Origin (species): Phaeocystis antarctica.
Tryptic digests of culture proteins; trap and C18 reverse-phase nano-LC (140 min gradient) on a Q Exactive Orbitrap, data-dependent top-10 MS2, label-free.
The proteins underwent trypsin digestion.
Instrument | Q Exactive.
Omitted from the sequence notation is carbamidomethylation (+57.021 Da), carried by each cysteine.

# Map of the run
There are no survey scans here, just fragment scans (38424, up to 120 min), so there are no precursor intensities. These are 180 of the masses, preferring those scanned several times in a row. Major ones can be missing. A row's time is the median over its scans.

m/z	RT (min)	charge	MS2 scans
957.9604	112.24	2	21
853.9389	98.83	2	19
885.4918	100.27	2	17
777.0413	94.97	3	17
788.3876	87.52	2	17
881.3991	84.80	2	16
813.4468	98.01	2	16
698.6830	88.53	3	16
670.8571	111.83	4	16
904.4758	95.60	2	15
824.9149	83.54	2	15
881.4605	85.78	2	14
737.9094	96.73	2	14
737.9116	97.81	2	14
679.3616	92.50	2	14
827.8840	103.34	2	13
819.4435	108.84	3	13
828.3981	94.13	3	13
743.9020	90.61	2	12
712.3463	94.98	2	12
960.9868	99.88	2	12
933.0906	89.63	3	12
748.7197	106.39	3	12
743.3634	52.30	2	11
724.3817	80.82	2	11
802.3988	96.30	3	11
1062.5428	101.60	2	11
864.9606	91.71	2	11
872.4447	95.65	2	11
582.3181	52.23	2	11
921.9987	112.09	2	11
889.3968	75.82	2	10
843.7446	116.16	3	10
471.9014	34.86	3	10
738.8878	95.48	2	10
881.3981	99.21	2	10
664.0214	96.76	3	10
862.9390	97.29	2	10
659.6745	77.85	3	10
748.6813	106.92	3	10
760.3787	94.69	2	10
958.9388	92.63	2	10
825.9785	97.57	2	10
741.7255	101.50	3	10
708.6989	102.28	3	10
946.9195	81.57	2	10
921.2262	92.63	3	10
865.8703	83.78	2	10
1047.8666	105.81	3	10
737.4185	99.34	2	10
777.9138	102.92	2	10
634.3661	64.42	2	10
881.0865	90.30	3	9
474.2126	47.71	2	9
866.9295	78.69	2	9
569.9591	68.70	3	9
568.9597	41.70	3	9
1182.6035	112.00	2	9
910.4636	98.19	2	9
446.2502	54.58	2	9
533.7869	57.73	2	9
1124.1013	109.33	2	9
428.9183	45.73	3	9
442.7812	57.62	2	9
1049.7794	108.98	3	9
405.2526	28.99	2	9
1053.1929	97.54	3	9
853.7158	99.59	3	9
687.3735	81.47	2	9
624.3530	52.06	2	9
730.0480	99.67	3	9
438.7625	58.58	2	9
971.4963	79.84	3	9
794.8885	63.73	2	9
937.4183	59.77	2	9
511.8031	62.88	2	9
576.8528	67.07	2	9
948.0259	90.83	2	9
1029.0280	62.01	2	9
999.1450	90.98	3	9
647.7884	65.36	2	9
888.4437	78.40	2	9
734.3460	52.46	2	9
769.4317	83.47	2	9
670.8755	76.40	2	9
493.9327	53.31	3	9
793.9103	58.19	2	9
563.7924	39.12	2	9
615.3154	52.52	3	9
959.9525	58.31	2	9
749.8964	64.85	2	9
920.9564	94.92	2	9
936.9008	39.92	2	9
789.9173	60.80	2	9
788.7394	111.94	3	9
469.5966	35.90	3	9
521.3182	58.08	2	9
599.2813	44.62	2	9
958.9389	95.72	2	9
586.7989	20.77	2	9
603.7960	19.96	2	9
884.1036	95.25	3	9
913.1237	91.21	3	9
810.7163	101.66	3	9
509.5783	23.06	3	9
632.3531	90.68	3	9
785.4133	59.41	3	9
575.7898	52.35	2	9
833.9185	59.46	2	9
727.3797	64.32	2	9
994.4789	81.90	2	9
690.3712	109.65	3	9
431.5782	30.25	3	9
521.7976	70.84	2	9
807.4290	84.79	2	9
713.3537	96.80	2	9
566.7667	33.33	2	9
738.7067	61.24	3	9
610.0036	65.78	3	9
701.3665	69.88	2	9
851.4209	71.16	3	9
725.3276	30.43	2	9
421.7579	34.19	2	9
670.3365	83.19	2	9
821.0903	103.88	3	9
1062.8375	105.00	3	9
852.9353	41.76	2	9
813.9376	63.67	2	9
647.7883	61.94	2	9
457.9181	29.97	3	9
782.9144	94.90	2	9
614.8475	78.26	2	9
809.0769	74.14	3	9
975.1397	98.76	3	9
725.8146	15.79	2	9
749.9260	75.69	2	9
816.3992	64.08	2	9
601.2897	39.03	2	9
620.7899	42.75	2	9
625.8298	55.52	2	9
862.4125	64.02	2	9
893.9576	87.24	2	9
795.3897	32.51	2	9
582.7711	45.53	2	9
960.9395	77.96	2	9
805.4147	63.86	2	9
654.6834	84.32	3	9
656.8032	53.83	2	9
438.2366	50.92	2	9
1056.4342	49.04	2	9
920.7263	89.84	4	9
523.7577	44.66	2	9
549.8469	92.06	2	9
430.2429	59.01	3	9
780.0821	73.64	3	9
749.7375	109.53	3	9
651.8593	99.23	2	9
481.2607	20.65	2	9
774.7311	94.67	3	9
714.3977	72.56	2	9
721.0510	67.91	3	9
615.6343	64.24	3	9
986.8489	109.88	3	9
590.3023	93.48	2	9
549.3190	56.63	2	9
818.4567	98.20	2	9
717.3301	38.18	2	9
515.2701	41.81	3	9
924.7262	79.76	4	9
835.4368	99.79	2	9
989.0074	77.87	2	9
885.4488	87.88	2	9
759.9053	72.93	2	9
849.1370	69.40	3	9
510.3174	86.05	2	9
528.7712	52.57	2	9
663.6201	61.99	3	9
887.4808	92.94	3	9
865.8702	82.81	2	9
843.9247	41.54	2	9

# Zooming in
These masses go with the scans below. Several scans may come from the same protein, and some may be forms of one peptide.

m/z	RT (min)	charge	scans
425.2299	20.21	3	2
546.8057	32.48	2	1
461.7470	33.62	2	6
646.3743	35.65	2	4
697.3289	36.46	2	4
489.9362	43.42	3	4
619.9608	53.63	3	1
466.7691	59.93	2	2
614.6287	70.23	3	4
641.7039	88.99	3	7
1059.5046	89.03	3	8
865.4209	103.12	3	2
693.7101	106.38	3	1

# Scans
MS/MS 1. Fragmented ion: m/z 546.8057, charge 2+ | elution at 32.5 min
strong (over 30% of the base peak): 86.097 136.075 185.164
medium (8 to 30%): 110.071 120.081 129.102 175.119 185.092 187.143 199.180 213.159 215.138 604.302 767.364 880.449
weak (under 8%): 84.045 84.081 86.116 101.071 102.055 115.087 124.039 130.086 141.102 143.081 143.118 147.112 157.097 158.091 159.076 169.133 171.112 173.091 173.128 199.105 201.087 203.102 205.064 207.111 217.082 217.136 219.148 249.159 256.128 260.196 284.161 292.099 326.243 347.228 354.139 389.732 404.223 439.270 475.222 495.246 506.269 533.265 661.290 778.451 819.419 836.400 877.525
Match: VIIYAETQR
P(correct): 99%
Source protein: AMP-dependent synthetase/ligase domain-containing protein (PANT1444_LOCUS4085, A0A7S0HFZ1)
What each peak is: 86.097 imm. L/I | 185.164 a2 | 136.075 imm. Y | 213.159 b2 | 880.449 y7 | 767.364 y6 | 604.302 y5 | 175.119 y1 | 101.071 imm. Q | 84.045 imm. E-18 | 533.265 y4 | 404.223 y3 | 102.055 imm. E | 326.243 b3 | 158.091 y1-17 | 201.087 int(AE) | 173.091 int(AE-28)

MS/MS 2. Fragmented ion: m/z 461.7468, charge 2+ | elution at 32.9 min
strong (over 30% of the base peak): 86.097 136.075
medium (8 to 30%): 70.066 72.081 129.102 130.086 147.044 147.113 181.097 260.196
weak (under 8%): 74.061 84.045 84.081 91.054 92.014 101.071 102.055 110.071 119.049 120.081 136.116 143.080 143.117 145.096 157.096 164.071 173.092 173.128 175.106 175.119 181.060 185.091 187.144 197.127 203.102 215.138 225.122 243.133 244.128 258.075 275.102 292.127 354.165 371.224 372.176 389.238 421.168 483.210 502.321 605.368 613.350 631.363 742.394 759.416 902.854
Match: YQELEIK
P(correct): 65%
Close rivals: YQEIEIK [35%]
Leucine and isoleucine cannot be told apart here.
Source protein: Uncharacterized protein (PANT1444_LOCUS9088, A0A7S0HJG8)
What each peak is (best match): 136.075 imm. Y | 86.097 imm. L/I | 129.102 y1-18 | 147.113 y1 | 130.086 y1-17 | 260.196 y2 | 631.363 y5 | 742.394 y6-17 | 84.081 imm. K-17 | 215.138 int(EL-28) | 84.045 imm. E-18 | 243.133 int(EL) | 102.055 imm. E | 292.127 b2 | 372.176 int(ELE) | 354.165 int(ELE-18) | 502.321 y4 | 101.071 imm. Q | 371.224 y3-18 | 225.122 int(EL-18) | 389.238 y3 | 275.102 b2-17 | 759.416 y6 | 421.168 b3 | 613.350 y5-18

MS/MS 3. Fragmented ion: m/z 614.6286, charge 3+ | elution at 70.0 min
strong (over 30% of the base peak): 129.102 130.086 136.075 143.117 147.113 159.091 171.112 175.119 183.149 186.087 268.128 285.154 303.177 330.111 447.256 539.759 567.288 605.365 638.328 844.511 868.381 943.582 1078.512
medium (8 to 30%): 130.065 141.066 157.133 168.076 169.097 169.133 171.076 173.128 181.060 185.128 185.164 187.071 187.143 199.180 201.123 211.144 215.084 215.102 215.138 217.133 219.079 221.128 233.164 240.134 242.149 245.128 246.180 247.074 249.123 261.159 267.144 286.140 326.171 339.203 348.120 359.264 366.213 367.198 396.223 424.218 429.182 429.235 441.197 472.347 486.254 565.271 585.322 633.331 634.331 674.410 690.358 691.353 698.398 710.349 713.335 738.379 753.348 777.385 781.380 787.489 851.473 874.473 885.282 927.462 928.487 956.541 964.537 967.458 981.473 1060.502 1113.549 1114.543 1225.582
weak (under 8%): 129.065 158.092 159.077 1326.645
Match: VAVDMTFPLDDAPEGHK
P(correct): 99%
Source protein: Enoyl reductase (ER) domain-containing protein (PANT1444_LOCUS11994, A0A7S0EQV0)
What each peak is: 1078.512 y10 | 171.112 b2 | 143.117 a2 | 129.102 y1-18 | 567.288 y5 | 868.381 y8 | 147.113 y1 | 330.111 int(DMT-18) | 539.759 y10^2+ | 638.328 y6 | 130.086 y1-17 | 753.348 y7 | 326.171 int(PLD) | 981.473 y9 | 348.120 int(DMT) | 286.140 int(AVD) | 267.144 y2-17 | 1225.582 y11 | 441.197 int(PLDD) | 1060.502 y10-18 | 367.198 b4-18 | 1326.645 y12

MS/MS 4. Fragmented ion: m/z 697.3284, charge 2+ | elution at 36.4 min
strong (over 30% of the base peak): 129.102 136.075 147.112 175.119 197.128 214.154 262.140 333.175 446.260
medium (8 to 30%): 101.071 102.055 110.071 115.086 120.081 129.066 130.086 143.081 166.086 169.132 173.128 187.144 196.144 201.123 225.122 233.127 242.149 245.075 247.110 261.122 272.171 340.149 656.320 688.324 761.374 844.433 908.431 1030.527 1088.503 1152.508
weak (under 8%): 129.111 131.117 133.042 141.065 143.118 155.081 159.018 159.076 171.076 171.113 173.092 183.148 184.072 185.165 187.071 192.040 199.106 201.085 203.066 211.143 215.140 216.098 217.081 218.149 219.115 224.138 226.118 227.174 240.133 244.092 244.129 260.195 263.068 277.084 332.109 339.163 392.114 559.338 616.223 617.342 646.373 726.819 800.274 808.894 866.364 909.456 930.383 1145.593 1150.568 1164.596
Match: QIDEM(+15.99)DSIIADK
P(correct): 99%
Source protein: Actin-related protein 2/3 complex subunit 4 (PANT1444_LOCUS5463, A0A7S0E910)
What each peak is: 129.102 y1-18 | 333.175 y3 | 214.154 a2 | 147.112 y1 | 446.260 y4 | 262.140 y2 | 130.086 y1-17 | 102.055 imm. E | 688.324 precursor-18^2+ | 101.071 a1 | 242.149 b2 | 1088.503 y10-64 | 225.122 b2-17 | 1152.508 y10 | 844.433 y8-64 | 908.431 y8 | 340.149 b3-17 | 646.373 y6 | 559.338 y5 | 930.383 b8-18 | 224.138 b2-18 | 616.223 b5-17 | 244.129 y2-18 | 339.163 b3-18

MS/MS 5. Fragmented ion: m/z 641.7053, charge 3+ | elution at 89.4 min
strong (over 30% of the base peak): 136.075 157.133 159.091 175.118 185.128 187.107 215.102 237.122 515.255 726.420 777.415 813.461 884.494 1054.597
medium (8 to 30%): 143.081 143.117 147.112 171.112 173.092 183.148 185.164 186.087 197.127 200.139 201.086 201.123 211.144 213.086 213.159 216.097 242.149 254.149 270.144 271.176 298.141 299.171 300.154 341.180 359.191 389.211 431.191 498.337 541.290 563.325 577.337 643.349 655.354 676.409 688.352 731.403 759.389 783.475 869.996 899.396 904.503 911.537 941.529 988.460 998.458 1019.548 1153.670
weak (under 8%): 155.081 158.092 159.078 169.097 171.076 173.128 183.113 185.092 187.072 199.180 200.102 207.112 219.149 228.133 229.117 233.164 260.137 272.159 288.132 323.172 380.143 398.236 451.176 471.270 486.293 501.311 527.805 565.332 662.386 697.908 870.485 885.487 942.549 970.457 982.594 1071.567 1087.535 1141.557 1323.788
Match: AISSLGAGLVGLAGLKPQDR
P(correct): 99%
Source protein: AMP-dependent synthetase/ligase domain-containing protein (PANT1444_LOCUS4085, A0A7S0HFZ1)
What each peak is: 157.133 a2 | 185.128 b2 | 1054.597 y10 | 175.118 y1 | 515.255 y4 | 884.494 y8 | 726.420 y15^2+ | 813.461 y7 | 1153.670 y11 | 299.171 int(LGAG) | 643.349 y5 | 186.087 int(GAG) | 341.180 b4-18 | 254.149 b3-18 | 869.996 y18^2+ | 577.337 y11^2+ | 242.149 int(LGA) | 359.191 b4 | 697.908 y14^2+ | 662.386 y13^2+ | 272.159 b3 | 158.092 y1-17 | 527.805 y10^2+ | 1323.788 y13

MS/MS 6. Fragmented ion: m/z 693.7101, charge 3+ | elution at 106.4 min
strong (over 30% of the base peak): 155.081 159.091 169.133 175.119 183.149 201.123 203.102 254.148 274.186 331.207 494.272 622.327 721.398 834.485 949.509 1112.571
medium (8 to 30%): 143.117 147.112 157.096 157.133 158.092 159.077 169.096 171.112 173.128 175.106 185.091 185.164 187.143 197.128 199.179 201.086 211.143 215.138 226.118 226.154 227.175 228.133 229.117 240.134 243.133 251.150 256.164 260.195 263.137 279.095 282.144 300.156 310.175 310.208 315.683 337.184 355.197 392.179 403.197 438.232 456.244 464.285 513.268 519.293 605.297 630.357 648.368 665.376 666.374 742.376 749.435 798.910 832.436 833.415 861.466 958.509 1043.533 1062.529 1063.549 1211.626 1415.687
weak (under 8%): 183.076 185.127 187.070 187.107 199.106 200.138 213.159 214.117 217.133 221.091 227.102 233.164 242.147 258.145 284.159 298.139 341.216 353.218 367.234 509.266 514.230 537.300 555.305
Match: TTPLPGVTTVYDLVQYGVR
P(correct): 99%
Source protein: AMP-dependent synthetase/ligase domain-containing protein (PANT1444_LOCUS4085, A0A7S0HFZ1)
What each peak is: 1112.571 y9 | 622.327 y5 | 721.398 y6 | 949.509 y8 | 175.119 y1 | 494.272 y4 | 834.485 y7 | 254.148 int(PGV) | 274.186 y2 | 331.207 y3 | 203.102 b2 | 175.106 a2 | 648.368 b7-18 | 355.197 int(PGVT) | 158.092 y1-17 | 282.144 b3-18 | 605.297 y5-17 | 185.091 b2-18 | 240.134 int(GVT-18) | 1211.626 y10 | 666.374 b7 | 392.179 int(YDL) | 464.285 int(PLPGV) | 456.244 int(DLVQ) | 300.156 b3 | 341.216 int(LVQ) | 258.145 int(GVT) | 367.234 int(LPGV)

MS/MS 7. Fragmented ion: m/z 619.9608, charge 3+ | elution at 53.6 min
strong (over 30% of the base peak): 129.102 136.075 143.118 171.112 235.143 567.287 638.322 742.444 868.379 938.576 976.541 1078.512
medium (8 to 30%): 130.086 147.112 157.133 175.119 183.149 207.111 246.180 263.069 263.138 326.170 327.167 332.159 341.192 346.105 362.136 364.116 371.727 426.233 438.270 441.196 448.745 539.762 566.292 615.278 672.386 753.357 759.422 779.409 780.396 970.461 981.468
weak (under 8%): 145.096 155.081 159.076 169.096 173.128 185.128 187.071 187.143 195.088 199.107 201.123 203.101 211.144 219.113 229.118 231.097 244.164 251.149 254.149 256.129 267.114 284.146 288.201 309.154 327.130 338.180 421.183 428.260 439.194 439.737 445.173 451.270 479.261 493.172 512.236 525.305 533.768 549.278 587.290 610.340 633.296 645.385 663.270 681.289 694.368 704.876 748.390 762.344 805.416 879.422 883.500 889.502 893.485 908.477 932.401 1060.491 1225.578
Compared with scan 3, this peptide measures about 16.00 Da heavier. Recurring here: that scan's y5, y6, y7, y8, y9, y10, y10^2+ and y11.
Match: VAVDM(+15.99)TFPLDDAPEGHK
P(correct): 99%
Source protein: Enoyl reductase (ER) domain-containing protein (PANT1444_LOCUS11994, A0A7S0EQV0)
What each peak is: 1078.512 y10 | 567.287 y5 | 171.112 b2 | 143.118 a2 | 868.379 y8 | 129.102 y1-18 | 638.322 y6 | 147.112 y1 | 753.357 y7 | 346.105 int(DM(+15.99)T-18) | 130.086 y1-17 | 981.468 y9 | 326.170 int(PLD) | 341.192 y3 | 364.116 int(DM(+15.99)T) | 441.196 int(PLDD) | 615.278 b6-18 | 362.136 int(VDM(+15.99)) | 539.762 y10^2+ | 512.236 int(PLDDA) | 1060.491 y10-18 | 762.344 b7-18 | 549.278 y5-18 | 633.296 b6 | 421.183 int(PEGH) | 284.146 y5^2+ | 1225.578 y11

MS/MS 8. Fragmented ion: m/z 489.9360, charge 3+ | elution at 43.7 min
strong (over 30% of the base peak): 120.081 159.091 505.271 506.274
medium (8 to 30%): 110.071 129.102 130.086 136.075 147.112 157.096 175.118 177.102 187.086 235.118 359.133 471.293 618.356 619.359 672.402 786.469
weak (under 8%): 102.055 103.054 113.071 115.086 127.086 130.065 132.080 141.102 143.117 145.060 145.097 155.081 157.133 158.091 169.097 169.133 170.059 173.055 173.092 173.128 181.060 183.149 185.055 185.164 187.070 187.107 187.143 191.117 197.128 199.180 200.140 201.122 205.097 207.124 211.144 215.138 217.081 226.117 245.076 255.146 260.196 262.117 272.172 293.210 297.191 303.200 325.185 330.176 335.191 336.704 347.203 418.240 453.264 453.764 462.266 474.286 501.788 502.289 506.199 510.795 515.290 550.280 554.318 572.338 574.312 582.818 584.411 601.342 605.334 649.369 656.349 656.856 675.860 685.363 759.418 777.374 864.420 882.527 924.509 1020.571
Match: VGFGSPHTLTPAGVK
P(correct): 99%
Source protein: AMP-dependent synthetase/ligase domain-containing protein (PANT1444_LOCUS4085, A0A7S0HFZ1)
What each peak is: 120.081 imm. F | 129.102 a2 | 147.112 y1 | 130.086 y1-17 | 110.071 imm. H | 786.469 y8 | 471.293 y5 | 157.096 b2 | 510.795 y10^2+ | 462.266 y9^2+ | 502.289 y10-17^2+ | 574.312 y12-17^2+ | 501.788 y10-18^2+ | 303.200 y3 | 453.764 y9-17^2+ | 453.264 y9-18^2+ | 226.117 int(PAG) | 325.185 int(PAGV) | 1020.571 y10 | 262.117 int(GFG) | 675.860 y14-18^2+ | 656.349 y13^2+ | 572.338 y6 | 582.818 y12^2+ | 554.318 y11^2+
Looks chimeric with: DGWLSATAR/2 at m/z 488.75, with 173.055 b2 | 175.118 y1 | 347.203 y3 | 359.133 b3 | 418.240 y4 | 505.271 y5 | 618.356 y6

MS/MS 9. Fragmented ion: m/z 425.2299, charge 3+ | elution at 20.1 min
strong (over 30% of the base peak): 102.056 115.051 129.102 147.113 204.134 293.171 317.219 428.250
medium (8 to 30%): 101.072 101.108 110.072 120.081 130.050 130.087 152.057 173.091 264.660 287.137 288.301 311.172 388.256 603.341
Match: unknown

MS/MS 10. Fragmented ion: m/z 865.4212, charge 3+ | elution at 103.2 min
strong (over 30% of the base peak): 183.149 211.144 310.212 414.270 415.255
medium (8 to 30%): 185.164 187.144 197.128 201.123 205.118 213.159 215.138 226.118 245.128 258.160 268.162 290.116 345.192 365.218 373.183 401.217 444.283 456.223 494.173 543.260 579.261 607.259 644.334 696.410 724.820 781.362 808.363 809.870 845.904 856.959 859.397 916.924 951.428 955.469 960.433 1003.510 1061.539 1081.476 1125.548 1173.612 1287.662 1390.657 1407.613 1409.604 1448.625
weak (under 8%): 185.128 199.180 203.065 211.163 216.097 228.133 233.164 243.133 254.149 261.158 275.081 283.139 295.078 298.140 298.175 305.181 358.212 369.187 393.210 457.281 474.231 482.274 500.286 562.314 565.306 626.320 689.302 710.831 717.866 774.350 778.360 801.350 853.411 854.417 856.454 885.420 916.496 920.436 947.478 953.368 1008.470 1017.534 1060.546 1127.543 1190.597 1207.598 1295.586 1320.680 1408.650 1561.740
Match: AAMM(+31.99)GITGM(+15.99)ITHNALGVDSLFPIVS
P(correct): 55%
Close rivals: AAM(+31.99)MGITGM(+15.99)ITHNALGVDSLFPIVS [30%]; something else [15%]
The doubt is over which residue is modified.
Source protein: Uncharacterized protein (PANT1444_LOCUS9088, A0A7S0HJG8)
What each peak is (best match): 415.255 y4 | 310.212 int(PIV) | 724.820 b14^2+ | 809.870 b16^2+ | 951.428 b19-18^2+ | 916.924 b18^2+ | 859.397 b17^2+ | 205.118 y2 | 781.362 b15^2+ | 607.259 b6 | 494.173 b5 | 960.433 b19^2+ | 579.261 a6 | 1448.625 b14 | 358.212 int(LFP) | 1008.470 b20-17^2+ | 689.302 b13^2+ | 801.350 b16-17^2+ | 562.314 y5 | 457.281 int(FPIV)

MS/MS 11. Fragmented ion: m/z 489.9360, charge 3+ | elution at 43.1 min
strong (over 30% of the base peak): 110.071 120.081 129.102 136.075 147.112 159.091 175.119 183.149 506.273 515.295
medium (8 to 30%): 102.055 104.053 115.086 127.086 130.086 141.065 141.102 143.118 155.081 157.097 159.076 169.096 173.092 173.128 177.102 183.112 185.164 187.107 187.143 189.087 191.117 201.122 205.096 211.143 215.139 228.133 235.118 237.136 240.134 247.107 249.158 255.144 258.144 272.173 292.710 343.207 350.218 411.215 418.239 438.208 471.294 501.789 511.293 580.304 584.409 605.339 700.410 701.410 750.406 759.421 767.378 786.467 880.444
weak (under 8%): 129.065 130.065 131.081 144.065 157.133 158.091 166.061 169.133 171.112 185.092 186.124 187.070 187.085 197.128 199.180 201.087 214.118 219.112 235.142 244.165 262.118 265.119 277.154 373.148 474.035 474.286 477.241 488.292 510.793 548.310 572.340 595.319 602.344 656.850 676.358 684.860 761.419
Same precursor as scan 8. Recurring here: scan 8's b2, y1, y5, y6, y8 and y10^2+.
Match: VGFGSPHTLTPAGVK
P(correct): 99%
Source protein: AMP-dependent synthetase/ligase domain-containing protein (PANT1444_LOCUS4085, A0A7S0HFZ1)
What each peak is: 120.081 imm. F | 129.102 a2 | 147.112 y1 | 110.071 imm. H | 130.086 y1-17 | 157.097 b2 | 471.294 y5 | 501.789 y10-18^2+ | 786.467 y8 | 511.293 y10^2+ 13C | 228.133 int(AGV) | 676.358 y14-17^2+ | 510.793 y10^2+ | 684.860 y14^2+ | 262.118 int(GFG) | 572.340 y6

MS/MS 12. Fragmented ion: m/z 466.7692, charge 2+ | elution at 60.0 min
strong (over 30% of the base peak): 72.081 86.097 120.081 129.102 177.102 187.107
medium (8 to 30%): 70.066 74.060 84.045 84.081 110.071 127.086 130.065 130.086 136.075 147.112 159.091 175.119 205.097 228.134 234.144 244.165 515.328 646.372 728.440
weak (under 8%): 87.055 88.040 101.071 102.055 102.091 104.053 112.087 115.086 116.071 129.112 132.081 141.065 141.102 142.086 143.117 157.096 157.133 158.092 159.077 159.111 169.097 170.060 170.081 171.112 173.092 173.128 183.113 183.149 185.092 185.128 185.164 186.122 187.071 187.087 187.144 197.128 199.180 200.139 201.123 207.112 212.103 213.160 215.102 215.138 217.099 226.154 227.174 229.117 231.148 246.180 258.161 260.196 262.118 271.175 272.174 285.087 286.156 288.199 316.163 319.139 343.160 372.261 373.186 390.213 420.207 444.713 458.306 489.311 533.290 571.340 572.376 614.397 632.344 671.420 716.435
Match: GFGGVGGILR
P(correct): 99%
Source protein: eRF1/Pelota-like N-terminal domain-containing protein (PANT1444_LOCUS10476, A0A7S0HLA8)
What each peak is: 86.097 imm. L/I | 120.081 imm. F | 72.081 imm. V | 177.102 a2 | 129.102 int(GV-28) | 515.328 y5 | 728.440 y8 | 175.119 y1 | 205.097 b2 | 228.134 int(GGI) | 199.180 int(IL-28) | 187.087 b2-18 | 671.420 y7 | 143.117 int(GI-28) | 227.174 int(IL) | 271.175 y2-17 | 288.199 y2 | 158.092 y1-17 | 458.306 y4 | 319.139 b4 | 262.118 b3 | 171.112 int(GI) | 112.087 imm. R-17 | 614.397 y6 | 129.112 imm. R | 157.096 int(GV)

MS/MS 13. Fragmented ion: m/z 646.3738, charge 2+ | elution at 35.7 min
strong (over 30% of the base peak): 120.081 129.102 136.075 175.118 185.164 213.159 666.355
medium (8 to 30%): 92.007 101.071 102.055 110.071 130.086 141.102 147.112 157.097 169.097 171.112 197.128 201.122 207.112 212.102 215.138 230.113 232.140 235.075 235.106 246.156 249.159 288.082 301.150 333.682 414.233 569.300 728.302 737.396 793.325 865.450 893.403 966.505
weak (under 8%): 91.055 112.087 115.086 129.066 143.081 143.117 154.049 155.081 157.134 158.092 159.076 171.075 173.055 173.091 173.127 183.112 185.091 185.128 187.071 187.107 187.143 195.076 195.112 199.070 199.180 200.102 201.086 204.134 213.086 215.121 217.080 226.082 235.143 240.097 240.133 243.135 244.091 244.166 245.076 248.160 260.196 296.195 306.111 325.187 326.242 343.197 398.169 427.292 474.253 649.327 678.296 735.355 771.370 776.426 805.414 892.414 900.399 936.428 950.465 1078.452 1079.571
Match: IVLTQAPPPEAR
P(correct): 99%
Source protein: COP9 signalosome complex subunit 6 (PANT1444_LOCUS13758, A0A7S0HTT1)
What each peak is: 666.355 y6 | 185.164 a2 | 213.159 b2 | 175.118 y1 | 737.396 y7 | 101.071 imm. Q | 102.055 imm. E | 246.156 y2 | 966.505 y9 | 865.450 y8 | 569.300 y5 | 333.682 y6^2+ | 301.150 int(TQA) | 414.233 int(LTQA) | 1079.571 y10 | 158.092 y1-17 | 325.187 int(LTQ-18) | 112.087 imm. R-17 | 343.197 int(LTQ) | 649.327 y6-17 | 326.242 b3 | 427.292 b4

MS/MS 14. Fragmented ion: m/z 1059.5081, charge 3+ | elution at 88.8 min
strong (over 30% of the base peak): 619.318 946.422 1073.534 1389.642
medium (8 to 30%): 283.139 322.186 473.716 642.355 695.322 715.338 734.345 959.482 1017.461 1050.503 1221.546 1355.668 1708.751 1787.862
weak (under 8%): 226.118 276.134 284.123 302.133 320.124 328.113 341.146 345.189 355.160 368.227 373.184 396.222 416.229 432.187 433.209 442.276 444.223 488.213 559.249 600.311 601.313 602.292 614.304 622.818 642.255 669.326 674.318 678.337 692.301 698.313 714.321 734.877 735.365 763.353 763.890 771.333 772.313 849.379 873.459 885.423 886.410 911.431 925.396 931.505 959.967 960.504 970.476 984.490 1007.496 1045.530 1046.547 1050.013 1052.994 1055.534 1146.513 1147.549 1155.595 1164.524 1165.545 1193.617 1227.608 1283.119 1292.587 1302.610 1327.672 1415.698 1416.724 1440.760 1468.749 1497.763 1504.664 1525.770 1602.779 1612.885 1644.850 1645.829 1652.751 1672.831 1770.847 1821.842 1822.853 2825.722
Match: unknown

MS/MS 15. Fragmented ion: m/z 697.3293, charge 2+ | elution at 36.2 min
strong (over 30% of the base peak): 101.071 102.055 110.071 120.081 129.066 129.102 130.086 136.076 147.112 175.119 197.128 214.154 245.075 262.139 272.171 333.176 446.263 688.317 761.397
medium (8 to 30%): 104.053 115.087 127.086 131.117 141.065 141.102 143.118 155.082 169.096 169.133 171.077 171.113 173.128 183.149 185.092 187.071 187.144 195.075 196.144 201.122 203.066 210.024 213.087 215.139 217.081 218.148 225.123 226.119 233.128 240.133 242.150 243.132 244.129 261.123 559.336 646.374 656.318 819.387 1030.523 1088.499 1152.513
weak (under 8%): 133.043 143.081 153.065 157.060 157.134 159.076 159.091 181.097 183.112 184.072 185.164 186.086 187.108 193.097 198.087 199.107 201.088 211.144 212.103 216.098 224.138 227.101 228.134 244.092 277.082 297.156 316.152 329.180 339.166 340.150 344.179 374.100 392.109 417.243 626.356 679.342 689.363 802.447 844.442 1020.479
The same precursor as scan 4 and at about the same time. Recurring here: that scan's b2, y1, y2, y3, y4, y5, y6 and y10.
Match: QIDEM(+15.99)DSIIADK
P(correct): 99%
Source protein: Actin-related protein 2/3 complex subunit 4 (PANT1444_LOCUS5463, A0A7S0E910)
What each peak is: 129.102 y1-18 | 214.154 a2 | 147.112 y1 | 333.176 y3 | 130.086 y1-17 | 446.263 y4 | 262.139 y2 | 761.397 y7 | 102.055 imm. E | 688.317 precursor-18^2+ | 101.071 a1 | 242.150 b2 | 1152.513 y10 | 225.123 b2-17 | 646.374 y6 | 559.336 y5 | 104.053 imm. M | 244.129 y2-18 | 224.138 b2-18 | 339.166 b3-18 | 329.180 a3 | 844.442 y8-64 | 392.109 int(DEM(+15.99)) | 340.150 b3-17 | 374.100 int(DEM(+15.99)-18) | 316.152 y3-17

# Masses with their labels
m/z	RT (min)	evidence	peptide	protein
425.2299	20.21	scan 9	unknown	-
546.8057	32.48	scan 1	VIIYAETQR	AMP-dependent synthetase/ligase domain-containing protein (A0A7S0HFZ1)
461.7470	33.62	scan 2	YQELEIK (I or L uncertain)	Uncharacterized protein (A0A7S0HJG8)
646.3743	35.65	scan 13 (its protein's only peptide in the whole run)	IVLTQAPPPEAR	COP9 signalosome complex subunit 6 (A0A7S0HTT1) (rests on one peptide)
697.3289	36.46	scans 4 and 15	QIDEM(+15.99)DSIIADK	Actin-related protein 2/3 complex subunit 4 (A0A7S0E910)
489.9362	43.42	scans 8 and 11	VGFGSPHTLTPAGVK	AMP-dependent synthetase/ligase domain-containing protein (A0A7S0HFZ1)
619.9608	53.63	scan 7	VAVDM(+15.99)TFPLDDAPEGHK	Enoyl reductase (ER) domain-containing protein (A0A7S0EQV0)
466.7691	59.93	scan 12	GFGGVGGILR	eRF1/Pelota-like N-terminal domain-containing protein (A0A7S0HLA8)
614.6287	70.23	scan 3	VAVDMTFPLDDAPEGHK	Enoyl reductase (ER) domain-containing protein (A0A7S0EQV0)
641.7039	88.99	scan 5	AISSLGAGLVGLAGLKPQDR	AMP-dependent synthetase/ligase domain-containing protein (A0A7S0HFZ1)
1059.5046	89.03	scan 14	unknown	-
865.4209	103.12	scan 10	AAMM(+31.99)GITGM(+15.99)ITHNALGVDSLFPIVS (site uncertain)	Uncharacterized protein (A0A7S0HJG8)
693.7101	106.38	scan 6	TTPLPGVTTVYDLVQYGVR	AMP-dependent synthetase/ligase domain-containing protein (A0A7S0HFZ1)

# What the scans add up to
- Scans 1, 5, 6, 8 and 11: 4 peptides of AMP-dependent synthetase/ligase domain-containing protein (PANT1444_LOCUS4085, A0A7S0HFZ1). These scans cover residues 81-99, 145-173 and 371-385 of its 442 residues.
- Scans 2 and 10: 2 peptides of Uncharacterized protein (PANT1444_LOCUS9088, A0A7S0HJG8). These scans cover residues 20-26 and 131-155 of its 155 residues.